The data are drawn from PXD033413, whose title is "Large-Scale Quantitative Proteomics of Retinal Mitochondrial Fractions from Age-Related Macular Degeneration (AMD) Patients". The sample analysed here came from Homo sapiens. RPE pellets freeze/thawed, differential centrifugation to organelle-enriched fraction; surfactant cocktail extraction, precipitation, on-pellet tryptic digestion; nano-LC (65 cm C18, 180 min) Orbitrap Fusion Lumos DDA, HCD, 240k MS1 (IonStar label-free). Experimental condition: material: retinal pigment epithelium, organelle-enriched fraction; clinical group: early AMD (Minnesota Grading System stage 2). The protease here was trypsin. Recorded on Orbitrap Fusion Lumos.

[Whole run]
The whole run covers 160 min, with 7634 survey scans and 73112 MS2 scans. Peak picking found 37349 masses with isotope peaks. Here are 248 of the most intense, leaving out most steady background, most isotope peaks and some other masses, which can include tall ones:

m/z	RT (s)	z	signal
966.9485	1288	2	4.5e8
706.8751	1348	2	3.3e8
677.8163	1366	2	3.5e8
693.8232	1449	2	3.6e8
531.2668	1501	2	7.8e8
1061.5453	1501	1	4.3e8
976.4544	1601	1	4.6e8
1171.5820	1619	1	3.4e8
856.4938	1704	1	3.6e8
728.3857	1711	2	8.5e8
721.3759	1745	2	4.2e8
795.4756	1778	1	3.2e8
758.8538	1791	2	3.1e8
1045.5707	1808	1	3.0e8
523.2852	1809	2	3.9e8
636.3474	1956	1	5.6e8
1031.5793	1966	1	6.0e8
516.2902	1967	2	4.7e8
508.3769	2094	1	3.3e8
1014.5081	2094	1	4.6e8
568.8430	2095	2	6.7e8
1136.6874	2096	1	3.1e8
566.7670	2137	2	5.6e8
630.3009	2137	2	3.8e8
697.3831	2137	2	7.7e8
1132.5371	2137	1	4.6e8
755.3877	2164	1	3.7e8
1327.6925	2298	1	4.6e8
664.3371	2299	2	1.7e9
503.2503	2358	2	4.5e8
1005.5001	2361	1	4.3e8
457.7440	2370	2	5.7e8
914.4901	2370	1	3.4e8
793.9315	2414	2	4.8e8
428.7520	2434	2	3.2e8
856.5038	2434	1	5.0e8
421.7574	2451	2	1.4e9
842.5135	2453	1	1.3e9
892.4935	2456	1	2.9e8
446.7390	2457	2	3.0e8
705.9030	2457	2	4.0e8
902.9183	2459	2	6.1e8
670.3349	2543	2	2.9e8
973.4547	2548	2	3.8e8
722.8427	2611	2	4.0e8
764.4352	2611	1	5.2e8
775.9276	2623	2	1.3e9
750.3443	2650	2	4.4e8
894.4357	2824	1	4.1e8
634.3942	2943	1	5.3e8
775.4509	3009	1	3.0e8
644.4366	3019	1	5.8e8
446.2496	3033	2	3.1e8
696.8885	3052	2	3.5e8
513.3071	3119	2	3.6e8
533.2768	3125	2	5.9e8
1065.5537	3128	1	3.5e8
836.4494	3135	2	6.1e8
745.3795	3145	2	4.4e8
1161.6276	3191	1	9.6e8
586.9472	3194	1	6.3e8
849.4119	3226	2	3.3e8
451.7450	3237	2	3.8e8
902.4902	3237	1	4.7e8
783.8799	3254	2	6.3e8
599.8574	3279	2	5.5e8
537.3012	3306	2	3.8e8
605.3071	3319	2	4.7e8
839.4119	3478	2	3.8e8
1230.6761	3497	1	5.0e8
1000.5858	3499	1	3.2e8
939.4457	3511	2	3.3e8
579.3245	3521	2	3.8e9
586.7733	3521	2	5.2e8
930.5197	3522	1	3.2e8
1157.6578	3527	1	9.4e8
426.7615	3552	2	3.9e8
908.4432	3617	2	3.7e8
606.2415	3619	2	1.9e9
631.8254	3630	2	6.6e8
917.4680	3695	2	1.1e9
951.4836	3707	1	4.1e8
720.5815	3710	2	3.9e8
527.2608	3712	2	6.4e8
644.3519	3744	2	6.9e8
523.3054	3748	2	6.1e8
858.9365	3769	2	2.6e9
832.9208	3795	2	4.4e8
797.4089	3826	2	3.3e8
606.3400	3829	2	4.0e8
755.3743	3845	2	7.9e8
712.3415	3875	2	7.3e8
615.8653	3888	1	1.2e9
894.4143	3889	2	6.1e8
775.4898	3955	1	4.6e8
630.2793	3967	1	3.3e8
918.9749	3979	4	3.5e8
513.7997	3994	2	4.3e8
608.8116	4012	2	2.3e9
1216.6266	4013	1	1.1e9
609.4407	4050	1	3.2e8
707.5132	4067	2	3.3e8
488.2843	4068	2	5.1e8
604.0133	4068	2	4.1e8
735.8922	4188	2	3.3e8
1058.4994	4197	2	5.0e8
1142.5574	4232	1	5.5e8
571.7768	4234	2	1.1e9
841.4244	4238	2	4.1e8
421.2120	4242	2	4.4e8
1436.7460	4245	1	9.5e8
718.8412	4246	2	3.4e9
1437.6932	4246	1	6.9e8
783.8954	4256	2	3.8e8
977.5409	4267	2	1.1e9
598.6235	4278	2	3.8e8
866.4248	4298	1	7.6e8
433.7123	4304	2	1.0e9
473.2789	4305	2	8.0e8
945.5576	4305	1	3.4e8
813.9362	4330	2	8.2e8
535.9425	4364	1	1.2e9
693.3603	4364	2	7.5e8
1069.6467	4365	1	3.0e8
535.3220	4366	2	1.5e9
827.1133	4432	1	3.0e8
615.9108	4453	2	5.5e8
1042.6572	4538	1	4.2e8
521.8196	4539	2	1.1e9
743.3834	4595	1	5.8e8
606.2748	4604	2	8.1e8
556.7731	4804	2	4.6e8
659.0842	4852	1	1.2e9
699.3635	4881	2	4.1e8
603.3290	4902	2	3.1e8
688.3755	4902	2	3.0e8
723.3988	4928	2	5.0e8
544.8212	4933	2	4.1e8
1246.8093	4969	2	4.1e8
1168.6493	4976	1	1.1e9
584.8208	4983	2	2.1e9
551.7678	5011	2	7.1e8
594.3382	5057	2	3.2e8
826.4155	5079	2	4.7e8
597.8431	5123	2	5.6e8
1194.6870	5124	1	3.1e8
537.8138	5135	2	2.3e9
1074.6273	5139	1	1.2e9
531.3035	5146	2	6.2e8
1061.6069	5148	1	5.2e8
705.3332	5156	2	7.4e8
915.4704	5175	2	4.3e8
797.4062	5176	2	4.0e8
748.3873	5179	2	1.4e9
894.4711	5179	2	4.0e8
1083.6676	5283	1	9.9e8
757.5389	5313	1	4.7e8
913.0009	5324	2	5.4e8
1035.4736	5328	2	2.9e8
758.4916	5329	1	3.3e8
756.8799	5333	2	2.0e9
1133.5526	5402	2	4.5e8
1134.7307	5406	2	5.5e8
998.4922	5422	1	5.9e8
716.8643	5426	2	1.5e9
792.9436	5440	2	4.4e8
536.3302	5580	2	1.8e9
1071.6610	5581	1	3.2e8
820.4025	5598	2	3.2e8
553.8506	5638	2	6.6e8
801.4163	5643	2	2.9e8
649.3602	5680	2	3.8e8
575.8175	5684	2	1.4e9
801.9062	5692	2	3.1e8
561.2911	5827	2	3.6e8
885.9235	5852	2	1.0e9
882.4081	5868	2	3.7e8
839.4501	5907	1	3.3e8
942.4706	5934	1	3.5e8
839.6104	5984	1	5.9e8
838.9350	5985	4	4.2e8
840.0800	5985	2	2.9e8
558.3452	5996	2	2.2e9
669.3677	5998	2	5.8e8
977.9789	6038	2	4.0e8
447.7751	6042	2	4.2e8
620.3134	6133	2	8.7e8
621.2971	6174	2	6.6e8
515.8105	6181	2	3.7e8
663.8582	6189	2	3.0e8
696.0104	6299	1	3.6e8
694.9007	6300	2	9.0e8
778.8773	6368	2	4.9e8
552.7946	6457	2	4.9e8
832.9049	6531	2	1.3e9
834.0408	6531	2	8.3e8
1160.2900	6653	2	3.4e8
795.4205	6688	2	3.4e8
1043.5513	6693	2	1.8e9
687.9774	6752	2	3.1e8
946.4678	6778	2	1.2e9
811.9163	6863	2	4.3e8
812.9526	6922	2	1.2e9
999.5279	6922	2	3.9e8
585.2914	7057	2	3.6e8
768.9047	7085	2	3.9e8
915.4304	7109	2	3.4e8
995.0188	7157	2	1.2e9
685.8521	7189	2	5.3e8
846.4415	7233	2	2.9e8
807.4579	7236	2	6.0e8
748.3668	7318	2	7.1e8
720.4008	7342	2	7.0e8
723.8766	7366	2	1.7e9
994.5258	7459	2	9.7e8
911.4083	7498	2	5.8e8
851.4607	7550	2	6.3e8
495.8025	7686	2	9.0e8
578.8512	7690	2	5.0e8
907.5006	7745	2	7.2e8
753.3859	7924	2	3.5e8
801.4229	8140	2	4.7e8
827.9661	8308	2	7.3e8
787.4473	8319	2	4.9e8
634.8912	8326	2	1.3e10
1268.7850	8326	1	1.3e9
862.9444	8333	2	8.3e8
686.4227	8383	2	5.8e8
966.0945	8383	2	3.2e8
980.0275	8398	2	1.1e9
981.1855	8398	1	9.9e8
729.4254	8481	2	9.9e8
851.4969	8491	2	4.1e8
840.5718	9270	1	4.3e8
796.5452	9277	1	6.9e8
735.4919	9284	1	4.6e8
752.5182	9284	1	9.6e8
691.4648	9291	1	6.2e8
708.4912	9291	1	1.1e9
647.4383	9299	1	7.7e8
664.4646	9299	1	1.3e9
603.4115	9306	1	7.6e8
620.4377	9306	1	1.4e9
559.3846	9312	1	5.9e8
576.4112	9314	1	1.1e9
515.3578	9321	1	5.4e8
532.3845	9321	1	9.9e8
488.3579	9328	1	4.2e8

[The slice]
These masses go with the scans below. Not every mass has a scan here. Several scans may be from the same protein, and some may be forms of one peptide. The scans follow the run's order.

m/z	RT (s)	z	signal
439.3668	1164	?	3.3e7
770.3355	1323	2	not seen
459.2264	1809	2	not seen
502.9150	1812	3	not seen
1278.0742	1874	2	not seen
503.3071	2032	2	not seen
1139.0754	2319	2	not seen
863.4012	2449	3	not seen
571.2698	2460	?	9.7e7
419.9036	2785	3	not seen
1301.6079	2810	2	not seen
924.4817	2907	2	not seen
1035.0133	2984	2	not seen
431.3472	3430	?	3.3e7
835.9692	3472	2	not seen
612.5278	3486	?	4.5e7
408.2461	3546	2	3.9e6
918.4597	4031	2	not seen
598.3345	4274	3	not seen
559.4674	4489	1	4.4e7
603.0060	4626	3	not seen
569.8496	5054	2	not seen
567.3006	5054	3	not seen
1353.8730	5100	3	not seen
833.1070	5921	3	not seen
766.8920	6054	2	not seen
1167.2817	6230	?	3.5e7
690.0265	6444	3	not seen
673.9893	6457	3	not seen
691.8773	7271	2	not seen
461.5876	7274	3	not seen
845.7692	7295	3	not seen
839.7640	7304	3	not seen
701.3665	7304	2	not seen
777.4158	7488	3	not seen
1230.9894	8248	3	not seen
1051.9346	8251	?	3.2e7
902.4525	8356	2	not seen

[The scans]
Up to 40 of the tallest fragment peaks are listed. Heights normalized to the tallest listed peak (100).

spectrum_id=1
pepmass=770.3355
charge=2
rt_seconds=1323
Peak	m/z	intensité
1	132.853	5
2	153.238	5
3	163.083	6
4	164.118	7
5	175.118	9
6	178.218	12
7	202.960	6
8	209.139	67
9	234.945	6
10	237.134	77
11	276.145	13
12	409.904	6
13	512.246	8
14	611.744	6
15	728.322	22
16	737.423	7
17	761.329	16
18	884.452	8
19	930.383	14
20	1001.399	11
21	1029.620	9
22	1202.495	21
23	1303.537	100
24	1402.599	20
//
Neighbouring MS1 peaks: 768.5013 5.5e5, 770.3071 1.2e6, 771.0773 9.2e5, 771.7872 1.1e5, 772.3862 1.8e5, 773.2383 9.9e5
What it could be:
#1 HVTSNASDSESSYR (0.99)
Matched peaks: 175.12 -> y1; 512.25 -> y4; 728.32 -> y6; 930.38 -> y8; 1001.40 -> y9; 1303.54 -> y12; 1402.60 -> y13; 237.13 -> b2; 1202.50 -> b12; 209.14 -> a2; 761.33 -> precursor-18^2

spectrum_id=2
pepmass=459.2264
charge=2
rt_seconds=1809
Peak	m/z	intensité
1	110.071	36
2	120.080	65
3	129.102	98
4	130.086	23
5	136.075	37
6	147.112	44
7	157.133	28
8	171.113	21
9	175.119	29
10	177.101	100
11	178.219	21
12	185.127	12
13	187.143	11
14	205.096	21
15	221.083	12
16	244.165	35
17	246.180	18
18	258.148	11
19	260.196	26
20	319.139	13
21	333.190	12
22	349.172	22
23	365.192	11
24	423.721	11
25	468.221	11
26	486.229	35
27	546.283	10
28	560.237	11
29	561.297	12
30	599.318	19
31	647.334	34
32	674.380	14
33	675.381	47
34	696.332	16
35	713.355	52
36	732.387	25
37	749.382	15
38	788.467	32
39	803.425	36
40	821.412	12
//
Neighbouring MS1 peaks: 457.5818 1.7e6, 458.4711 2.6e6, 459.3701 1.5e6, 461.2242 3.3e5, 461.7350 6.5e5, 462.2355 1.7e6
What it could be:
#1 GFNLHSDK (0.99)
Matched peaks: 147.11 -> y1; 349.17 -> y3; 486.23 -> y4; 599.32 -> y5; 713.36 -> y6; 205.10 -> b2; 319.14 -> b3; 129.10 -> y1-18; 130.09 -> y1-17; 468.22 -> y4-18; 696.33 -> y6-17; 177.10 -> a2; 365.19 -> internal NLH; 110.07 -> immonium H; 120.08 -> immonium F

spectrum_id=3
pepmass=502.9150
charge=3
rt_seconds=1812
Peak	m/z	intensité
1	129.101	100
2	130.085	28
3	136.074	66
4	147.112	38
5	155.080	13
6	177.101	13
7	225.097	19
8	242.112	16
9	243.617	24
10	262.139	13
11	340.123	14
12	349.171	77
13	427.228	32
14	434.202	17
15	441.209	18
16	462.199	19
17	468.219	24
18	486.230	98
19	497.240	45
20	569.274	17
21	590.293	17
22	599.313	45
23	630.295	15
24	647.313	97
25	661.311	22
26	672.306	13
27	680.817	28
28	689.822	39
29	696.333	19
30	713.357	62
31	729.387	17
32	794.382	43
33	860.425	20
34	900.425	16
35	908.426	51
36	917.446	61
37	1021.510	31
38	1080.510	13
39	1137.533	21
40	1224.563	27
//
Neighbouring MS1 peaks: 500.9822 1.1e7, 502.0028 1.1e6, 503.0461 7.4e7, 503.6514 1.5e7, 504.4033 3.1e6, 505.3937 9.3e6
Against scan 2, the neutral mass is about 589.28 Da heavier. Shared peaks include scan 2's y1, y3, y4, y5 and y6. Shifted by that mass: scan 2's b2 to 794.38 (b8 here), b3 to 908.43 (b9 here).
What it could be:
#1 KGPSGYGFNLHSDK (0.99)
Matched peaks: 147.11 -> y1; 262.14 -> y2; 349.17 -> y3; 486.23 -> y4; 243.62 -> y4^2; 599.31 -> y5; 713.36 -> y6; 860.43 -> y7; 917.45 -> y8; 1080.51 -> y9; 1137.53 -> y10; 569.27 -> y10^2; 1224.56 -> y11; 661.31 -> y12^2; 441.21 -> y12^3; 689.82 -> y13^2; 427.23 -> b5; 590.29 -> b6; 647.31 -> b7; 794.38 -> b8; 908.43 -> b9; 1021.51 -> b10; 680.82 -> b13^2; 129.10 -> y1-18; 130.09 -> y1-17; 468.22 -> y4-18; 696.33 -> y6-17; 900.43 -> y8-17; 672.31 -> b13-17^2; 497.24 -> precursor-17^3; 155.08 -> internal GP; 225.10 -> internal HS; 242.11 -> internal GPS; 340.12 -> internal HSD; 462.20 -> internal PSGYG; 136.07 -> immonium Y

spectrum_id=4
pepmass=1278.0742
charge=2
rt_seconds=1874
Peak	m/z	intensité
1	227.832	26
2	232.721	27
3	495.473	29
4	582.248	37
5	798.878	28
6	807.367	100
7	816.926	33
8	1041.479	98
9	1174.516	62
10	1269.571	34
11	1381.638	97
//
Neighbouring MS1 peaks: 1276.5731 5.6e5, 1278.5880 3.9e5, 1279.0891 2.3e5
What it could be:
#1 SKSEQQVEEEPGWPHPQSC[+57.0215]STK (0.60)
Matched peaks: 582.25 -> y5; 807.37 -> y7; 1041.48 -> y9; 1381.64 -> y12; 1174.52 -> b10; 1269.57 -> precursor-17^2

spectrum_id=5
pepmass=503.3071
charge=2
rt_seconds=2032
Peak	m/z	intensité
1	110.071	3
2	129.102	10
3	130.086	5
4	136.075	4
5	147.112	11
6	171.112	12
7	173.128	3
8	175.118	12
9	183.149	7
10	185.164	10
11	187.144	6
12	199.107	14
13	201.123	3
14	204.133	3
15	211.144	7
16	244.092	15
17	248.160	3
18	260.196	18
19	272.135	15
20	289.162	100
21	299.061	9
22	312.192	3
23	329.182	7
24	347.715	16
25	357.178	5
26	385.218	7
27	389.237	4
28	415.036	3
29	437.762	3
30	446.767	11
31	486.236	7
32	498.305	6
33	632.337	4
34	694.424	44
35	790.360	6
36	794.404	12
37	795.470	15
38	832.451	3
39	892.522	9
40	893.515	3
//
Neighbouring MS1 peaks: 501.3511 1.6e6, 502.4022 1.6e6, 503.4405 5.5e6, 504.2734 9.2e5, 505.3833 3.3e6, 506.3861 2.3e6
What it could be:
#1 IPTPVIHTK (0.99)
Matched peaks: 147.11 -> y1; 248.16 -> y2; 385.22 -> y3; 498.31 -> y4; 694.42 -> y6; 347.72 -> y6^2; 795.47 -> y7; 892.52 -> y8; 446.77 -> y8^2; 211.14 -> b2; 312.19 -> b3; 129.10 -> y1-18; 130.09 -> y1-17; 389.24 -> y7-18^2; 437.76 -> y8-18^2; 183.15 -> a2; 110.07 -> immonium H

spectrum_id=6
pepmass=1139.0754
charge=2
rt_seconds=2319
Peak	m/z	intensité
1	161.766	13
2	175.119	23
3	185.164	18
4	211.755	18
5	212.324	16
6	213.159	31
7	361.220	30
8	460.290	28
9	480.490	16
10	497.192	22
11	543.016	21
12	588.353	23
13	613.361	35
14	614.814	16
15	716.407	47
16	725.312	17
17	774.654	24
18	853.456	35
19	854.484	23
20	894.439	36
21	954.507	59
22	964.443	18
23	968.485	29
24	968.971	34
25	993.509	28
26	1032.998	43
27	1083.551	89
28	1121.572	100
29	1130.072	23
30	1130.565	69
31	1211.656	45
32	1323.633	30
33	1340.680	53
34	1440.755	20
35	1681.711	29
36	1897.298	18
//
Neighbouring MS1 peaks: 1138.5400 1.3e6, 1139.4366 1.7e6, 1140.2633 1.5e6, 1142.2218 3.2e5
What it could be:
#1 LVEVNGEN[-17.0265]VEKETHQQVVSR (0.35)
#2 LVEVN[-17.0265]GENVEKETHQQVVSR (0.35)
Matched peaks (top candidate): 175.12 -> y1; 361.22 -> y3; 460.29 -> y4; 588.35 -> y5; 716.41 -> y6; 853.46 -> y7; 954.51 -> y8; 1083.55 -> y9; 1211.66 -> y10; 1340.68 -> y11; 968.49 -> y17^2; 1033.00 -> y18^2; 213.16 -> b2; 1323.63 -> b12; 185.16 -> a2; 1130.07 -> precursor-18^2; 1130.57 -> precursor-17^2

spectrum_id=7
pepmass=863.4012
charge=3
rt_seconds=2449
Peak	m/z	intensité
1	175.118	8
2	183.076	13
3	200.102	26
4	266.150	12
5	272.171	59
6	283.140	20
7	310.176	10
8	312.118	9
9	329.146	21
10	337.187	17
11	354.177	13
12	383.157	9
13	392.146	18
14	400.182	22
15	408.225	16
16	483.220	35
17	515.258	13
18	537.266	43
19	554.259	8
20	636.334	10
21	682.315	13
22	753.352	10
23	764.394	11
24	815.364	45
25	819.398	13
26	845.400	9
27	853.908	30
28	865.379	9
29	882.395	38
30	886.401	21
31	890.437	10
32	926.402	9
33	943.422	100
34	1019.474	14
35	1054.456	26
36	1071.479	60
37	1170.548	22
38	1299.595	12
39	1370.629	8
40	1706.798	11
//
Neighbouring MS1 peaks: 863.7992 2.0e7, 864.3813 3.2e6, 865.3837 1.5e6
What it could be:
#1 AQEAPGQAEPPAAAEVQGAGNENEPR (0.99)
Matched peaks: 175.12 -> y1; 272.17 -> y2; 515.26 -> y4; 815.36 -> y7; 886.40 -> y8; 943.42 -> y9; 1071.48 -> y10; 1170.55 -> y11; 1299.60 -> y12; 1370.63 -> y13; 1706.80 -> y17; 853.91 -> y17^2; 200.10 -> b2; 329.15 -> b3; 400.18 -> b4; 554.26 -> b6; 682.32 -> b7; 753.35 -> b8; 882.40 -> b9; 926.40 -> y9-17; 1054.46 -> y10-17; 845.40 -> y17-17^2; 183.08 -> b2-17; 312.12 -> b3-17; 383.16 -> b4-17; 266.15 -> internal PPA; 283.14 -> internal PGQ; 337.19 -> internal PPAA; 354.18 -> internal APGQ; 408.23 -> internal PPAAA; 483.22 -> internal PGQAE; 537.27 -> internal PPAAAE

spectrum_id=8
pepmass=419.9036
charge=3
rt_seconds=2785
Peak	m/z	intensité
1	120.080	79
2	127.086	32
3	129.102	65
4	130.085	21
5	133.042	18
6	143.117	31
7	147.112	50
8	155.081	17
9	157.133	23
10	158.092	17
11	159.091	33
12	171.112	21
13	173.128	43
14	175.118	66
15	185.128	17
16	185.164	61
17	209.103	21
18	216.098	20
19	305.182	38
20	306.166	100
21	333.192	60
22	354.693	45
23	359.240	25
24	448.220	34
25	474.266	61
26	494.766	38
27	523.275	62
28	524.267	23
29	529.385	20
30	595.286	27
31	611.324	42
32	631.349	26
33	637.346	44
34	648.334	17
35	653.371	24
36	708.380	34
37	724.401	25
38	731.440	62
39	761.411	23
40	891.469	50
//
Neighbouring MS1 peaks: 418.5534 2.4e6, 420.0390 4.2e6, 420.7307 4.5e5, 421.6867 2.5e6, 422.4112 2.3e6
What it could be:
#1 VLGPC[+57.0215]SDILKR (0.99)
Matched peaks: 175.12 -> y1; 529.39 -> y4; 731.44 -> y6; 891.47 -> y7; 494.77 -> y8^2; 523.28 -> y9^2; 158.09 -> y1-17; 185.16 -> a2; 133.04 -> immonium C(cam)

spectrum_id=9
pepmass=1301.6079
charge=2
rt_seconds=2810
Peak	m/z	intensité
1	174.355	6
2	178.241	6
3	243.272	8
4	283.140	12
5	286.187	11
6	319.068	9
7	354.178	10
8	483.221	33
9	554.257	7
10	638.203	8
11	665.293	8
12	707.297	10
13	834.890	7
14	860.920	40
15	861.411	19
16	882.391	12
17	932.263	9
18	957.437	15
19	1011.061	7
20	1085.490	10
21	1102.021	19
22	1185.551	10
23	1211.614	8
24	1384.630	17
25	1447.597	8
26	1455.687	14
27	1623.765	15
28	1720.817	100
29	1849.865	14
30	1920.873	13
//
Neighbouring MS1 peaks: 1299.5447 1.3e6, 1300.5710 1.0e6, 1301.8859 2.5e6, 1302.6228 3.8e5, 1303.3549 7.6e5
What it could be:
#1 AQEAPGQAEPPAAAEVQGAGNENEPR[+14.0157] (0.30)
Matched peaks: 286.19 -> y2; 957.44 -> y9; 1085.49 -> y10; 1384.63 -> y13; 1455.69 -> y14; 1623.77 -> y16; 1720.82 -> y17; 860.92 -> y17^2; 1849.87 -> y18; 1920.87 -> y19; 1102.02 -> y22^2; 554.26 -> b6; 882.39 -> b9; 665.29 -> b7-17; 283.14 -> internal PGQ; 354.18 -> internal APGQ; 483.22 -> internal PGQAE

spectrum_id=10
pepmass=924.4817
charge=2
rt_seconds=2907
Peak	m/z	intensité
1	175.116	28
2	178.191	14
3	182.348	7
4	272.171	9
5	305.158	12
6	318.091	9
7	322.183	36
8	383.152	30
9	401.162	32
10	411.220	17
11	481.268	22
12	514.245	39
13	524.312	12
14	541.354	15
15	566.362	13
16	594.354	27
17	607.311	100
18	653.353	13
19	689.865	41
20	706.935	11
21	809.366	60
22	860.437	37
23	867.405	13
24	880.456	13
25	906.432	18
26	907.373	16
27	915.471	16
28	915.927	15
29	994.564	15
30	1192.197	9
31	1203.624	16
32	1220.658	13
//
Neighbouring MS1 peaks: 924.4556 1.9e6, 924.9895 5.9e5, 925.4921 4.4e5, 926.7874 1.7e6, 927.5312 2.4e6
What it could be:
#1 VGPTDGTPEPQVELRPR (0.90)
Matched peaks: 175.12 -> y1; 272.17 -> y2; 541.35 -> y4; 994.56 -> y8; 1220.66 -> y10; 689.87 -> y12^2; 1203.62 -> y10-17; 915.47 -> precursor-18^2

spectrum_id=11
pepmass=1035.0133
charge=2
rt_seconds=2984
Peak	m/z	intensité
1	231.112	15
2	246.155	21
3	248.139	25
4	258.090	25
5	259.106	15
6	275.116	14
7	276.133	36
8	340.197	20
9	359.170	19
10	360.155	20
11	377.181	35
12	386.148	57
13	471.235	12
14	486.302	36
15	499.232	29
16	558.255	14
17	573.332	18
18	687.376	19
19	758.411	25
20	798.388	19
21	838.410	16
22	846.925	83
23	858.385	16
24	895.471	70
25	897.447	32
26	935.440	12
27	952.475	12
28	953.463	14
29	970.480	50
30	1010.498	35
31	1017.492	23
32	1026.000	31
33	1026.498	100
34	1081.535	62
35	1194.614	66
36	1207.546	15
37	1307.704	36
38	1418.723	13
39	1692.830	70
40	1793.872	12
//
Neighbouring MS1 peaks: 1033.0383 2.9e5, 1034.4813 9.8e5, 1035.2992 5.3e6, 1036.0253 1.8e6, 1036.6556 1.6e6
What it could be:
#1 QFTPC[+57.0215]QLLADHANSPNKK (0.99)
Matched peaks: 486.30 -> y4; 573.33 -> y5; 687.38 -> y6; 758.41 -> y7; 895.47 -> y8; 1010.50 -> y9; 1081.54 -> y10; 1194.61 -> y11; 1307.70 -> y12; 798.39 -> y14^2; 1692.83 -> y15; 846.93 -> y15^2; 1793.87 -> y16; 897.45 -> y16^2; 276.13 -> b2; 377.18 -> b3; 1418.72 -> y13-17; 838.41 -> y15-17^2; 259.11 -> b2-17; 359.17 -> b3-18; 360.16 -> b3-17; 858.39 -> b7-17; 970.48 -> b8-18; 248.14 -> a2; 1026.00 -> precursor-18^2; 1026.50 -> precursor-17^2; 258.09 -> internal PC[+57.0215]; 340.20 -> internal PNK; 386.15 -> internal PC[+57.0215]Q; 499.23 -> internal PC[+57.0215]QL

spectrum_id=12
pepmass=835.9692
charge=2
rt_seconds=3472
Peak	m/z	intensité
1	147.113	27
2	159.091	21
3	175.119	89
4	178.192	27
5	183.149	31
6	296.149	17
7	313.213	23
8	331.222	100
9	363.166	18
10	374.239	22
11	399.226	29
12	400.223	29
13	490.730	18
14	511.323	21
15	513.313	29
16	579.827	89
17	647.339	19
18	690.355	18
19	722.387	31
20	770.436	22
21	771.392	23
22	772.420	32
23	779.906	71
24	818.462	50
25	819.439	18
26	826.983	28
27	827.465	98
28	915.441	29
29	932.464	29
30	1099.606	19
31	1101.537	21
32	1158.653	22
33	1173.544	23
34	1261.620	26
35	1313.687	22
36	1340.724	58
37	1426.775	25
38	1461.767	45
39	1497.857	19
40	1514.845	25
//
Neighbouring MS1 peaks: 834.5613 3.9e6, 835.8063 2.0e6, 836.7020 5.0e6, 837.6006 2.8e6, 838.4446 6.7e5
What it could be:
#1 KVLGDLIFNQPDRR (0.90)
Matched peaks: 175.12 -> y1; 331.22 -> y2; 932.46 -> y7; 1158.65 -> y9; 579.83 -> y9^2; 722.39 -> y12^2; 513.31 -> b5; 1340.72 -> b12; 313.21 -> y2-18; 915.44 -> y7-17; 827.47 -> precursor-17^2; 399.23 -> internal LGDL

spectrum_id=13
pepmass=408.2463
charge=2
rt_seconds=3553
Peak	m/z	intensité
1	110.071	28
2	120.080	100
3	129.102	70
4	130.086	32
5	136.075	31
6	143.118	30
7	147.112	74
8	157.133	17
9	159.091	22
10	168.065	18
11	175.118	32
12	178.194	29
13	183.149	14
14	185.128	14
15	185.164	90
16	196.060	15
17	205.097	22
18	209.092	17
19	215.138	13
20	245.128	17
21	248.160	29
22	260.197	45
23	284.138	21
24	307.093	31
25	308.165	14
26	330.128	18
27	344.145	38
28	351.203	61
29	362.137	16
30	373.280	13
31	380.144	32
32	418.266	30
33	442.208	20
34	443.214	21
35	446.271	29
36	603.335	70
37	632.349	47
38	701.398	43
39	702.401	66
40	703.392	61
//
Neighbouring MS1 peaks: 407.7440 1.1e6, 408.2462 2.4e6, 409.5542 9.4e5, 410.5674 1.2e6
What it could be:
#1 LVDDILK (0.99)
Matched peaks: 147.11 -> y1; 260.20 -> y2; 373.28 -> y3; 603.34 -> y5; 702.40 -> y6; 443.21 -> b4; 129.10 -> y1-18; 130.09 -> y1-17; 185.16 -> a2; 330.13 -> internal VDD; 344.15 -> internal DDI

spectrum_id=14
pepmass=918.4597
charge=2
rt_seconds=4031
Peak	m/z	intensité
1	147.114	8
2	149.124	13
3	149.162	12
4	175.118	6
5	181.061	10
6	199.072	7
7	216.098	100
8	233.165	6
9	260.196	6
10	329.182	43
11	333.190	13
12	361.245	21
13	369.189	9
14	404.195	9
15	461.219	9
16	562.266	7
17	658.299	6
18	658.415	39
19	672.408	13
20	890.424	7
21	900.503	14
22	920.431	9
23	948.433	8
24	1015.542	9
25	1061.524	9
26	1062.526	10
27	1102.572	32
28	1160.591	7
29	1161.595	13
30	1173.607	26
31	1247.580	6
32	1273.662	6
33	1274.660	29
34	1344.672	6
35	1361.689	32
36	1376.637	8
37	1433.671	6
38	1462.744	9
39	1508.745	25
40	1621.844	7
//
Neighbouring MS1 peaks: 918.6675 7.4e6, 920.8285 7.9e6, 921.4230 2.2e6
What it could be:
#1 KNMGMIVINEGSLDGTR isolated at M+1 (0.90)
Matched peaks: 175.12 -> y1; 333.19 -> y3; 948.43 -> y9; 1061.52 -> y10; 1160.59 -> y11; 1273.66 -> y12; 658.30 -> b6-17; 1062.53 -> y10 iso1; 1161.60 -> y11 iso1; 1274.66 -> y12 iso1

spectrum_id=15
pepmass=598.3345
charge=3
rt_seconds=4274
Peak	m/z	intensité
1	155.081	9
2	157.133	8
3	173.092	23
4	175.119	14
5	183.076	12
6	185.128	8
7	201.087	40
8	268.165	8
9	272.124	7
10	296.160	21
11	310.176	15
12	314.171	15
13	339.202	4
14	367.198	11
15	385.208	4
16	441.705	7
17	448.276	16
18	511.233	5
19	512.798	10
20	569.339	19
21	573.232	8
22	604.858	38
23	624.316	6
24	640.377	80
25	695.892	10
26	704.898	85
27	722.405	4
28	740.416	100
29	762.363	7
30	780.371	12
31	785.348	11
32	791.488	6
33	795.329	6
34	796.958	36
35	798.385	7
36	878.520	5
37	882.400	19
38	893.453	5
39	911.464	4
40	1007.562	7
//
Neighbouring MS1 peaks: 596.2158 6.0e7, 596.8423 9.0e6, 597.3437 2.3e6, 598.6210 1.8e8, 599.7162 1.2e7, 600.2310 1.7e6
What it could be:
#1 EALAEAALESPRPALVR (0.99)
Matched peaks: 175.12 -> y1; 448.28 -> y8^2; 512.80 -> y9^2; 569.34 -> y10^2; 604.86 -> y11^2; 640.38 -> y12^2; 704.90 -> y13^2; 740.42 -> y14^2; 796.96 -> y15^2; 201.09 -> b2; 314.17 -> b3; 385.21 -> b4; 791.49 -> y7-17; 878.52 -> y8-17; 1007.56 -> y9-17; 695.89 -> y13-18^2; 183.08 -> b2-18; 296.16 -> b3-18; 367.20 -> b4-18; 173.09 -> a2; 157.13 -> internal AL-28; 185.13 -> internal AL; 272.12 -> internal AEA

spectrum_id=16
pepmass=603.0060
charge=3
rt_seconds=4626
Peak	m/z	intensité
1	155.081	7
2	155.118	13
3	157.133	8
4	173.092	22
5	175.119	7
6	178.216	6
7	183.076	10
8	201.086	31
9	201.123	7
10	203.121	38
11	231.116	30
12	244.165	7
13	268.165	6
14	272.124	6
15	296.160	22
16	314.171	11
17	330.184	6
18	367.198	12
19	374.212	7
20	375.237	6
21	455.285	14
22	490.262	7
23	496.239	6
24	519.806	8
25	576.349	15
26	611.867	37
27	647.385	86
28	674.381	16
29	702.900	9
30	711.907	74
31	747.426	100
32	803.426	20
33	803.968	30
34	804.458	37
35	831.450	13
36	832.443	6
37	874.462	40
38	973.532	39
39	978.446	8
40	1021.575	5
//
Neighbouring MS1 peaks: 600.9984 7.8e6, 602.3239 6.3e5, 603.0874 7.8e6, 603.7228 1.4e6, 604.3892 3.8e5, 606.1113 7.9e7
Against scan 15, the neutral mass is about 14.01 Da heavier. Shared peaks include scan 15's b2, b3 and y1. Moved by the same mass, divided by the ion's charge: that scan's y8^2 to 455.29, y9^2 to 519.81, y10^2 to 576.35, y11^2 to 611.87, y12^2 to 647.39.
What it could be:
#1 EALAEAALESPR[+14.0157]PALVR (0.80)
Matched peaks: 175.12 -> y1; 455.29 -> y8^2; 519.81 -> y9^2; 576.35 -> y10^2; 611.87 -> y11^2; 647.39 -> y12^2; 711.91 -> y13^2; 747.43 -> y14^2; 803.97 -> y15^2; 201.09 -> b2; 314.17 -> b3; 1021.58 -> y9-17; 702.90 -> y13-18^2; 183.08 -> b2-18; 296.16 -> b3-18; 367.20 -> b4-18; 496.24 -> b5-18; 173.09 -> a2; 272.12 -> internal AEA

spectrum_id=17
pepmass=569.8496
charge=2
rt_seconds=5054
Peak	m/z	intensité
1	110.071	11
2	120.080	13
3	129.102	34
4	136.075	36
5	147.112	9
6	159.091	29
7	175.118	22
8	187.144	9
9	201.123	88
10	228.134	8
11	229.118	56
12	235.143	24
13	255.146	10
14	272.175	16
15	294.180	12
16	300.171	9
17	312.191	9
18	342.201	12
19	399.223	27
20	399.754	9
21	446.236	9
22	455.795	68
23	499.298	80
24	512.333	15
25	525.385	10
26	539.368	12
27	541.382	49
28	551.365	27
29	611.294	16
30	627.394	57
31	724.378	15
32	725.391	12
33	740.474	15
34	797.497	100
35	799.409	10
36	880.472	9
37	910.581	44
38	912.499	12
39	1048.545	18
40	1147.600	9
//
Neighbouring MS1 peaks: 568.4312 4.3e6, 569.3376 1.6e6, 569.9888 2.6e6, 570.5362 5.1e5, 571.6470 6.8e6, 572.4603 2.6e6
What it could be:
#1 DILGIKPVQR (0.99)
Matched peaks: 175.12 -> y1; 499.30 -> y4; 627.39 -> y5; 740.47 -> y6; 797.50 -> y7; 910.58 -> y8; 455.80 -> y8^2; 512.33 -> y9^2; 229.12 -> b2; 342.20 -> b3; 399.22 -> b4; 312.19 -> b6-17^2; 201.12 -> a2; 228.13 -> internal VQ

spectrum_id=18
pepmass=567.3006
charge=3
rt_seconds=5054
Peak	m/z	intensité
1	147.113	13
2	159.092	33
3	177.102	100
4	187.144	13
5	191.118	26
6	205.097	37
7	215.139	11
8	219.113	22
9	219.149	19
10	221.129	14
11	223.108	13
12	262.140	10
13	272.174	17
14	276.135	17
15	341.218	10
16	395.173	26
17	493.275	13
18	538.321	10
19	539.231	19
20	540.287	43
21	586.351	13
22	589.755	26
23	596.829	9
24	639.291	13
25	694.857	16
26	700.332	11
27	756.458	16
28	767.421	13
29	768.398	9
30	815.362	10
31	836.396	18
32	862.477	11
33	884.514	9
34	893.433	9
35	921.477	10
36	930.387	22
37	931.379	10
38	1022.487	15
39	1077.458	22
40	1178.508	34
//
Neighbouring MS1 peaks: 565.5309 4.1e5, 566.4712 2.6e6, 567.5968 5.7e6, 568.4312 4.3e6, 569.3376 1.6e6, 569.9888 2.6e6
What it could be:
#1 [-18.0106]-EPWLLPSQHNDIIR (0.35)
Matched peaks: 767.42 -> y6; 540.29 -> y9^2; 596.83 -> y10^2; 395.17 -> b3; 159.09 -> immonium W

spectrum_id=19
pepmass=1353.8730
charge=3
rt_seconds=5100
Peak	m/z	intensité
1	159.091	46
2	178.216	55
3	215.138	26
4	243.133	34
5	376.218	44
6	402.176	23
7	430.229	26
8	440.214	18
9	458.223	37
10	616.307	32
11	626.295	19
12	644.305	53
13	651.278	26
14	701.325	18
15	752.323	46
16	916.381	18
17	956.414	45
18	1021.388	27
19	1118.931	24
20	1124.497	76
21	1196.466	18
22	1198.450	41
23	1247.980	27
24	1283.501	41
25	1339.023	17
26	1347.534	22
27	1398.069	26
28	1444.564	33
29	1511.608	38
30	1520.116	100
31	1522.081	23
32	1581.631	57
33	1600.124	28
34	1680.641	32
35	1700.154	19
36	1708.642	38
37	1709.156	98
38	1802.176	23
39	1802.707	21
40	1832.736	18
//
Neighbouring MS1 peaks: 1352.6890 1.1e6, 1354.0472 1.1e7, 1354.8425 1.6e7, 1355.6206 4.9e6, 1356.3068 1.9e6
What it could be:
#1 LQ[+0.9840]SGAWGC[+57.0215]C[+57.0215]PFTQAVC[+57.0215]C[+57.0215]EDHIHC[+57.0215]C[+57.0215]PAGFTC[+57.0215]DTQK (0.98)
Matched peaks: 376.22 -> y3; 651.28 -> y5; 752.32 -> y6; 956.41 -> y8; 1124.50 -> y10; 1444.56 -> y12; 1581.63 -> y13; 916.38 -> y15^2; 1198.45 -> y19^2; 1247.98 -> y20^2; 1283.50 -> y21^2; 1347.53 -> y22^2; 1398.07 -> y23^2; 1520.12 -> y25^2; 1600.12 -> y26^2; 1708.64 -> y28^2; 243.13 -> b2; 458.22 -> b5; 644.31 -> b6; 701.33 -> b7; 1021.39 -> b9; 1339.02 -> y22-17^2; 1511.61 -> y25-17^2; 1700.15 -> y28-17^2; 440.21 -> b5-18; 626.30 -> b6-18; 215.14 -> a2; 430.23 -> a5; 616.31 -> a6; 402.18 -> internal SGAW; 159.09 -> immonium W; 1709.16 -> y28^2 iso1

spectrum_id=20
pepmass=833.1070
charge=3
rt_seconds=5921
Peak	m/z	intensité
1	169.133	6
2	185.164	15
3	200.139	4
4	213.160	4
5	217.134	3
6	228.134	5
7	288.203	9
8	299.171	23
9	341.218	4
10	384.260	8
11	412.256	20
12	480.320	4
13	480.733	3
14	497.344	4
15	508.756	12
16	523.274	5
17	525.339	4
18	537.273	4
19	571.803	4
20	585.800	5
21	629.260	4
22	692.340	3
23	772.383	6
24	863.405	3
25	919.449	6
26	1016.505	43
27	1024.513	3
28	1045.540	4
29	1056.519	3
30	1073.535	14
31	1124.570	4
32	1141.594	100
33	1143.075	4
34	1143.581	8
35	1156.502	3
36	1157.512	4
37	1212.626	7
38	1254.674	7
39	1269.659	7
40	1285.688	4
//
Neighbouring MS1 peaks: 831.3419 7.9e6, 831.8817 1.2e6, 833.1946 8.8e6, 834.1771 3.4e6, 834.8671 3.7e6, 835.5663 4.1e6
What it could be:
#1 VIPSQEHLNGPLPVPFTN[-17.0265]GEIQK (0.25)
#2 VIPSQEHLNGPLPVPFTNGEIQ[-17.0265]K (0.15)
Matched peaks (top candidate): 772.38 -> y7; 919.45 -> y8; 1016.51 -> y9; 508.76 -> y9^2; 1212.63 -> y11; 1143.08 -> y21^2; 213.16 -> b2; 1285.69 -> b12; 185.16 -> a2; 629.26 -> internal PFTN[-17.0265]GE; 692.34 -> internal PSQEHL; 1143.58 -> y21^2 iso1

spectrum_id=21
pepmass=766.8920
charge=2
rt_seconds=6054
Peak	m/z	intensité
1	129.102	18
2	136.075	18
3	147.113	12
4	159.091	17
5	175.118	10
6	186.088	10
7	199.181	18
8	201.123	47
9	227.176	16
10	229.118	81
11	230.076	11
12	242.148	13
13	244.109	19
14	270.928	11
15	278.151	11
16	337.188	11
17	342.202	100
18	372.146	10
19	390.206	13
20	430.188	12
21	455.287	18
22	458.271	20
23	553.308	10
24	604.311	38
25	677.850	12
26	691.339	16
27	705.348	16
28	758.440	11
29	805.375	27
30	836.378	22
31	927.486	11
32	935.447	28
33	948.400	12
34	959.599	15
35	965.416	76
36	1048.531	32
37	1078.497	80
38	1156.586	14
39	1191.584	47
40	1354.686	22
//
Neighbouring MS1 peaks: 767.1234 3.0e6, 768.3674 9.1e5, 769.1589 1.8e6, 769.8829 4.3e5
What it could be:
#1 DLLLLC[+57.0215]NSPC[+57.0215]ISK (0.99)
Matched peaks: 147.11 -> y1; 604.31 -> y5; 691.34 -> y6; 805.38 -> y7; 965.42 -> y8; 1078.50 -> y9; 1191.58 -> y10; 229.12 -> b2; 342.20 -> b3; 455.29 -> b4; 129.10 -> y1-18; 948.40 -> y8-17; 201.12 -> a2; 199.18 -> internal LL-28; 227.18 -> internal LL

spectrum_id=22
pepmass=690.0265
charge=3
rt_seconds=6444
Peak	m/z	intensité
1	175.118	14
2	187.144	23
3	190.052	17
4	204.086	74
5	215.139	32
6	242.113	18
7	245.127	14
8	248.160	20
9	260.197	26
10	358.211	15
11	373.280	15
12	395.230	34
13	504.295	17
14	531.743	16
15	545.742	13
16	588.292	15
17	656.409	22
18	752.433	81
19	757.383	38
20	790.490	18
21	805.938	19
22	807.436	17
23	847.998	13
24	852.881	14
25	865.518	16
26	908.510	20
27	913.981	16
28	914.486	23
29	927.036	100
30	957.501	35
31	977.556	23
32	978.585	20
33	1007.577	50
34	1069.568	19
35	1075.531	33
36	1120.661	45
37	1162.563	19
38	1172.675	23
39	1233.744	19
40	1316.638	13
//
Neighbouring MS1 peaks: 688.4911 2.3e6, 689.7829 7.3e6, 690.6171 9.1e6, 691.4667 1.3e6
What it could be:
#1 GPSSEAMHVGHLIPFIFTK (0.99)
Matched peaks: 248.16 -> y2; 395.23 -> y3; 752.43 -> y6; 865.52 -> y7; 1172.68 -> y10; 805.94 -> y14^2; 913.98 -> y16^2; 957.50 -> y17^2; 242.11 -> b3; 545.74 -> b11^2; 1316.64 -> b13; 358.21 -> internal IPF; 914.49 -> y16^2 iso1
Likely also present: NWRPQLLVLLK [z=2] - 260.20 -> y2; 373.28 -> y3; 908.51 -> b7; 1007.58 -> b8; 1120.66 -> b9; 1233.74 -> b10

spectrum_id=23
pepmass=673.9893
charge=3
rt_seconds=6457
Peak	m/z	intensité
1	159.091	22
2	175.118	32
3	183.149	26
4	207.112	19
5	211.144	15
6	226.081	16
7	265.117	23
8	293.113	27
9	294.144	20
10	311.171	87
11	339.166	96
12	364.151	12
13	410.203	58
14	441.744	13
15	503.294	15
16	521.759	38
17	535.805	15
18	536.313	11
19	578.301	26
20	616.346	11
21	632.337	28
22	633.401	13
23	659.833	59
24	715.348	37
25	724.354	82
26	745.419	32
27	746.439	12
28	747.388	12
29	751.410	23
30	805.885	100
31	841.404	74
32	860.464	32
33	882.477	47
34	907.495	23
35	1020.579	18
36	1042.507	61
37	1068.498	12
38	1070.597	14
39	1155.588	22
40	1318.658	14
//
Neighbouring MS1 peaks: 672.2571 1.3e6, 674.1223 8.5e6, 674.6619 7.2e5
What it could be:
#1 [-17.0265]-QNIAYEYLC[+57.0215]HLEEAKR (0.99)
Matched peaks: 175.12 -> y1; 503.29 -> y4; 632.34 -> y5; 745.42 -> y6; 882.48 -> y7; 441.74 -> y7^2; 1042.51 -> y8; 521.76 -> y8^2; 1155.59 -> y9; 578.30 -> y9^2; 1318.66 -> y10; 659.83 -> y10^2; 724.35 -> y11^2; 805.89 -> y12^2; 841.40 -> y13^2; 226.08 -> b2; 339.17 -> b3; 410.20 -> b4; 715.35 -> y11-18^2; 311.17 -> a3; 265.12 -> internal YE-28; 293.11 -> internal YE; 364.15 -> internal AYE

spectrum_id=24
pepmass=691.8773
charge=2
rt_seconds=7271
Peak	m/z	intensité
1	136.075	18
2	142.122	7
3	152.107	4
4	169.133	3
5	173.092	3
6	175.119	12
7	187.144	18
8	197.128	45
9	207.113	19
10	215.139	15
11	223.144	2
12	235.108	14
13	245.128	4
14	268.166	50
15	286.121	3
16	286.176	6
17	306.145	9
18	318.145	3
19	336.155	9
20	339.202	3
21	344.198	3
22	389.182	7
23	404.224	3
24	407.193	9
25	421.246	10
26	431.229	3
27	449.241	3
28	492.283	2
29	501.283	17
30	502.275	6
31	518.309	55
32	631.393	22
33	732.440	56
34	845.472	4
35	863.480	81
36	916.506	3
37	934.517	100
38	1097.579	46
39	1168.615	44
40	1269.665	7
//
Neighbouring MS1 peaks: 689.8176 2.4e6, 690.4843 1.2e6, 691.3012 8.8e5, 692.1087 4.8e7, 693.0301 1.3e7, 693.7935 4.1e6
What it could be:
#1 LTAYAMTIPFVR (0.99)
Matched peaks: 175.12 -> y1; 518.31 -> y4; 631.39 -> y5; 732.44 -> y6; 863.48 -> y7; 934.52 -> y8; 1097.58 -> y9; 1168.62 -> y10; 1269.67 -> y11; 215.14 -> b2; 286.18 -> b3; 449.24 -> b4; 501.28 -> y4-17; 845.47 -> y7-18; 916.51 -> y8-18; 197.13 -> b2-18; 268.17 -> b3-18; 431.23 -> b4-18; 187.14 -> a2; 421.25 -> a4; 173.09 -> internal TA; 207.11 -> internal AY-28; 235.11 -> internal AY; 245.13 -> internal PF; 306.15 -> internal AYA; 318.15 -> internal TAY-18; 336.16 -> internal TAY; 344.20 -> internal PFV; 407.19 -> internal TAYA; 136.08 -> immonium Y

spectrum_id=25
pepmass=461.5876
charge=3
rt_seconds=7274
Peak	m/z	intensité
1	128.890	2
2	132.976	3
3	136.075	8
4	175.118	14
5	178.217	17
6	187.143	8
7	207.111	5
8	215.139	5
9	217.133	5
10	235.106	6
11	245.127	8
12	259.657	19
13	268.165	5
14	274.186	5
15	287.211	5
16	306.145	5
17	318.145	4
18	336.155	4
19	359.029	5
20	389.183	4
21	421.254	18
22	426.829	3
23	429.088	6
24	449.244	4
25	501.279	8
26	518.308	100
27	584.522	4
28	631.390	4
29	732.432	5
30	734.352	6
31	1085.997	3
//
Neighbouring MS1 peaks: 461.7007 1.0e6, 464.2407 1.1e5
Same neutral mass as scan 24, in a different charge state and at about the same time. Shared peaks include scan 24's b2, y1, y4, y5 and y6.
What it could be:
#1 LTAYAMTIPFVR (0.99)
Matched peaks: 175.12 -> y1; 274.19 -> y2; 421.25 -> y3; 518.31 -> y4; 259.66 -> y4^2; 631.39 -> y5; 732.43 -> y6; 215.14 -> b2; 501.28 -> y4-17; 268.17 -> b3-18; 734.35 -> b7-18; 187.14 -> a2; 207.11 -> internal AY-28; 217.13 -> internal PF-28; 235.11 -> internal AY; 245.13 -> internal PF; 306.15 -> internal AYA; 318.15 -> internal TAY-18; 336.16 -> internal TAY; 136.08 -> immonium Y

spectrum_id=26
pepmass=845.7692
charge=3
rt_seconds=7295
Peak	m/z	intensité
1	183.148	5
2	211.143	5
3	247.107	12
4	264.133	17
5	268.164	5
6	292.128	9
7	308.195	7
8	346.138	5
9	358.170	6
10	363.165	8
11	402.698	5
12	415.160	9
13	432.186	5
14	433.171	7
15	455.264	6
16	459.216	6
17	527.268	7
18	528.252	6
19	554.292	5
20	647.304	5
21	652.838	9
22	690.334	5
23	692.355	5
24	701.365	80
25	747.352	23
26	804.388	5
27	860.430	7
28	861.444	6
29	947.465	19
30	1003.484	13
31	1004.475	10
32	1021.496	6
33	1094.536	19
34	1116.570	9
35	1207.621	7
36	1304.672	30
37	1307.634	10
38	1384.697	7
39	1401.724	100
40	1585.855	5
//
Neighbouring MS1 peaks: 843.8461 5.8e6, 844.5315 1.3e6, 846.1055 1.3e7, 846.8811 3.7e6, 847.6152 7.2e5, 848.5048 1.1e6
What it could be:
#1 QYASLTGTQALPPLFSLGYHQSR (0.99)
Matched peaks: 527.27 -> y4; 690.33 -> y5; 747.35 -> y6; 860.43 -> y7; 947.47 -> y8; 1094.54 -> y9; 1207.62 -> y10; 1304.67 -> y11; 652.84 -> y11^2; 1401.72 -> y12; 701.37 -> y12^2; 1585.86 -> y14; 292.13 -> b2; 363.17 -> b3; 1021.50 -> b10; 1384.70 -> y12-17; 692.36 -> y12-18^2; 346.14 -> b3-17; 432.19 -> b4-18; 433.17 -> b4-17; 647.30 -> b6-17; 804.39 -> b8-18; 1003.48 -> b10-18; 1004.48 -> b10-17; 1116.57 -> b11-18; 183.15 -> internal LP-28; 211.14 -> internal LP; 308.20 -> internal LPP; 358.17 -> internal GTQA; 455.26 -> internal PPLF

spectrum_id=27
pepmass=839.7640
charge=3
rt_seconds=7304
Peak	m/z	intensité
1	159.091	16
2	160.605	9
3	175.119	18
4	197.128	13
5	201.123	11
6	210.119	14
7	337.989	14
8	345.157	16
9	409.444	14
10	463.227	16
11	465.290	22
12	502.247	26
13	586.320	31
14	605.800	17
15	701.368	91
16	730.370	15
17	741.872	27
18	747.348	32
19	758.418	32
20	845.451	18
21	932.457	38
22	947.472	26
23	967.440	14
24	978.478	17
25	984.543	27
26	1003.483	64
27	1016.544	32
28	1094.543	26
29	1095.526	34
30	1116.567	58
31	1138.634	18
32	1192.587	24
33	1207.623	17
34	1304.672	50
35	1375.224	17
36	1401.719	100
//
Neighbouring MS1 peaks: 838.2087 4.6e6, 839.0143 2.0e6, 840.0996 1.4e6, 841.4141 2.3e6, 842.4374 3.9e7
What it could be:
#1 QYASLT[-18.0106]GTQALPPLFSLGYHQSR (0.15)
#2 QYASLTGT[-18.0106]QALPPLFSLGYHQSR (0.15)
#3 QYAS[-18.0106]LTGTQALPPLFSLGYHQSR (0.10)
Matched peaks (top candidate): 175.12 -> y1; 747.35 -> y6; 947.47 -> y8; 1094.54 -> y9; 1207.62 -> y10; 1304.67 -> y11; 1401.72 -> y12; 701.37 -> y12^2; 932.46 -> b9; 1003.48 -> b10; 1116.57 -> b11; 345.16 -> b3-18; 197.13 -> internal LT[-18.0106]; 201.12 -> internal SL

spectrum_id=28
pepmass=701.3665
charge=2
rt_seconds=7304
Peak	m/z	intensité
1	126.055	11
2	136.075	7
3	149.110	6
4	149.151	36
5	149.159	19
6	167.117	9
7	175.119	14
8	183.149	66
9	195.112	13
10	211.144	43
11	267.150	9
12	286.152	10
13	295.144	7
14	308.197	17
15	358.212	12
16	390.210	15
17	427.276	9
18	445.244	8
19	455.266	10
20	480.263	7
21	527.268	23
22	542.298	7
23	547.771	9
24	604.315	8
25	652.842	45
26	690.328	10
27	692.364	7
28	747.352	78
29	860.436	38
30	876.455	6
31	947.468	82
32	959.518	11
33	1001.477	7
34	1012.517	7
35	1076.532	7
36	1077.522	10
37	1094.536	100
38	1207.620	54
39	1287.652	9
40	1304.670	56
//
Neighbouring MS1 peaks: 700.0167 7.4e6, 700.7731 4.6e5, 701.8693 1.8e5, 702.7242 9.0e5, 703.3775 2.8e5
Relative to scan 26, this peptide measures about 1133.57 Da lighter. The peaks in common include that scan's y5, y6, y7, y8, y9, y10, y11 and y11^2.
What it could be:
#1 PPLFSLGYHQSR (0.99)
Matched peaks: 175.12 -> y1; 390.21 -> y3; 527.27 -> y4; 690.33 -> y5; 747.35 -> y6; 860.44 -> y7; 947.47 -> y8; 1094.54 -> y9; 547.77 -> y9^2; 1207.62 -> y10; 604.32 -> y10^2; 1304.67 -> y11; 652.84 -> y11^2; 195.11 -> b2; 308.20 -> b3; 455.27 -> b4; 542.30 -> b5; 1012.52 -> b9; 1076.53 -> y9-18; 1287.65 -> y11-17; 167.12 -> a2; 692.36 -> precursor-18^2; 183.15 -> internal PL-28; 211.14 -> internal PL; 358.21 -> internal PLF; 445.24 -> internal PLFS; 136.08 -> immonium Y

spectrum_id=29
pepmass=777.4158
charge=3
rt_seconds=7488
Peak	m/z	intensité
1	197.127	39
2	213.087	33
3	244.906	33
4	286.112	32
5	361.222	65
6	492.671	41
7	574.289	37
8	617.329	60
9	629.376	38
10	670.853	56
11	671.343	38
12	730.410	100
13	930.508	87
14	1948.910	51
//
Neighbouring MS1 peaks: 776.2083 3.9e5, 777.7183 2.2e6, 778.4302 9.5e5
What it could be:
#1 KTQLLHVFEEDFILNNLEK (0.60)
Matched peaks: 617.33 -> y5; 730.41 -> y6; 361.22 -> b6^2; 670.85 -> b11^2

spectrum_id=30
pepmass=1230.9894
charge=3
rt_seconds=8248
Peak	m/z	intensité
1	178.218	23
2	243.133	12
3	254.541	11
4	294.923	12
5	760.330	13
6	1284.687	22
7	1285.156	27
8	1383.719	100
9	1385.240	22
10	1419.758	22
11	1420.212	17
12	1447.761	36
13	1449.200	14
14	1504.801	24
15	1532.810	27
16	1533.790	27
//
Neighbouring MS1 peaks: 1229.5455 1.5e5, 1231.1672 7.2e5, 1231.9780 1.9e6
What it could be:
#1 LELASLGLGAPTPPSGLSQGPTSWLRPPPTSPGPQAR (0.60)
Matched peaks: 1284.69 -> y25^2; 1383.72 -> y27^2; 1447.76 -> y29^2; 1532.81 -> y31^2; 243.13 -> b2; 1533.79 -> b31^2

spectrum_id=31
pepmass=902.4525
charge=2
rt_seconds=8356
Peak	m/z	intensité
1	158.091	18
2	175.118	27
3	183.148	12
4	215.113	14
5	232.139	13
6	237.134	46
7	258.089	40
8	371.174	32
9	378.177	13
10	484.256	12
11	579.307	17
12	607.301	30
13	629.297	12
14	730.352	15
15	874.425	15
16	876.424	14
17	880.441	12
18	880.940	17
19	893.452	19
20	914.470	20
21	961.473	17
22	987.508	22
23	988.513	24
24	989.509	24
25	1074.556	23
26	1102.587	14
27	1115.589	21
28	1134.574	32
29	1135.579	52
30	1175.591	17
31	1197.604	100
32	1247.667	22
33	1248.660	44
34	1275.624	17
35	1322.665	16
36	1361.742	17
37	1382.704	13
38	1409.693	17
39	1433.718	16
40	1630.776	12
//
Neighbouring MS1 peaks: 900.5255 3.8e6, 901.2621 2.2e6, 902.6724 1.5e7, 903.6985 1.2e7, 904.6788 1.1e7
What it could be:
#1 C[+39.9949]PLPRPWALTFSYGR (0.70)
Matched peaks: 175.12 -> y1; 232.14 -> y2; 629.30 -> y5; 730.35 -> y6; 914.47 -> y8; 1197.60 -> y10; 607.30 -> b5; 961.47 -> b8; 1074.56 -> b9; 1175.59 -> b10; 1322.67 -> b11; 1409.69 -> b12; 158.09 -> y1-17; 215.11 -> y2-17; 378.18 -> y3-17; 1433.72 -> y12-17; 579.31 -> b10-18^2; 893.45 -> precursor-18^2

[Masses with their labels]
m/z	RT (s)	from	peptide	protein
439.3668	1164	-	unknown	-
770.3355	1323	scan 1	HVTSNASDSESSYR	DLG1
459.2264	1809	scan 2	GFNLHSDK	NHERF1 (or a close relative)
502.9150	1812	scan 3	KGPSGYGFNLHSDK	NHERF1
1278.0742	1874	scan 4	SKSEQQVEEEPGWPHPQSC[+57.0215]STK (uncertain)	MYRIP, if the peptide is right
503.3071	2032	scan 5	IPTPVIHTK	CKMT1A
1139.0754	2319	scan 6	LVEVNGEN[-17.0265]VEKETHQQVVSR (only a guess)	NHERF1, if the peptide is right
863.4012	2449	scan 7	AQEAPGQAEPPAAAEVQGAGNENEPR	NHERF1
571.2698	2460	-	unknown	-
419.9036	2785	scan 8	VLGPC[+57.0215]SDILKR	PRKAR1A
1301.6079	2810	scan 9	AQEAPGQAEPPAAAEVQGAGNENEPR[+14.0157] (only a guess)	NHERF1, if the peptide is right
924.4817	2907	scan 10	VGPTDGTPEPQVELRPR	PIEZO1
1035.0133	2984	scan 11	QFTPC[+57.0215]QLLADHANSPNKK	HADHA
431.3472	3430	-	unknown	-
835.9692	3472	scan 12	KVLGDLIFNQPDRR	DCAKD
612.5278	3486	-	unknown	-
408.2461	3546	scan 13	LVDDILK	RAB12
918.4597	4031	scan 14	KNMGMIVINEGSLDGTR isolated at M+1	ATP8A1
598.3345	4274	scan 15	EALAEAALESPRPALVR	NHERF1
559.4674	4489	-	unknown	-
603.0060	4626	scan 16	EALAEAALESPR[+14.0157]PALVR (uncertain)	NHERF1, if the peptide is right
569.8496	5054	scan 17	DILGIKPVQR	RARS1
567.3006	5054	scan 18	[-18.0106]-EPWLLPSQHNDIIR (only a guess)	GANAB, if the peptide is right
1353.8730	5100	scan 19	LQ[+0.9840]SGAWGC[+57.0215]C[+57.0215]PFTQAVC[+57.0215]C[+57.0215]EDHIHC[+57.0215]C[+57.0215]PAGFTC[+57.0215]DTQK	GRN
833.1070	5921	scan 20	VIPSQEHLNGPLPVPFTN[-17.0265]GEIQK (only a guess)	NHERF1, if the peptide is right
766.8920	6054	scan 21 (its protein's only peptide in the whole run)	DLLLLC[+57.0215]NSPC[+57.0215]ISK	SLC30A10 (rests on one peptide)
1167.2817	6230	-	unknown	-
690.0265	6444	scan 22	GPSSEAMHVGHLIPFIFTK	WARS1
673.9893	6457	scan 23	[-17.0265]-QNIAYEYLC[+57.0215]HLEEAKR	IQGAP2
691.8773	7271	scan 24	LTAYAMTIPFVR	HADHA
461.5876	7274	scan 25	LTAYAMTIPFVR	HADHA
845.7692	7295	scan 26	QYASLTGTQALPPLFSLGYHQSR	GANAB
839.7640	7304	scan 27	QYASLT[-18.0106]GTQALPPLFSLGYHQSR (only a guess)	GANAB, if the peptide is right
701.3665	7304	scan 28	PPLFSLGYHQSR	GANAB
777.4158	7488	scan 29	KTQLLHVFEEDFILNNLEK (uncertain)	DMXL1, if the peptide is right
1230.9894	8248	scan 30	LELASLGLGAPTPPSGLSQGPTSWLRPPPTSPGPQAR (uncertain)	TSC22D4, if the peptide is right
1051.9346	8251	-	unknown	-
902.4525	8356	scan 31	C[+39.9949]PLPRPWALTFSYGR (uncertain)	ALDOC, if the peptide is right

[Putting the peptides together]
- Scans 2, 3, 7 and 15: 4 peptides of Na(+)/H(+) exchange regulatory cofactor NHE-RF1 (NHERF1, O14745). These scans cover residues 113-138, 159-172 and 271-287 of its 358 residues. 1 of the peptides could also come from a close relative. Scans 6, 9, 16 and 20 may belong here too.
- Scans 11, 24 and 25: 2 peptides of Trifunctional enzyme subunit alpha, mitochondrial (HADHA, P40939). These scans cover residues 268-279 and 743-760 of its 763 residues.
- Scans 26 and 28: 2 peptides of Neutral alpha-glucosidase AB (GANAB, Q14697). These scans cover residues 378-400 of its 944 residues. Scans 18 and 27 may belong here too.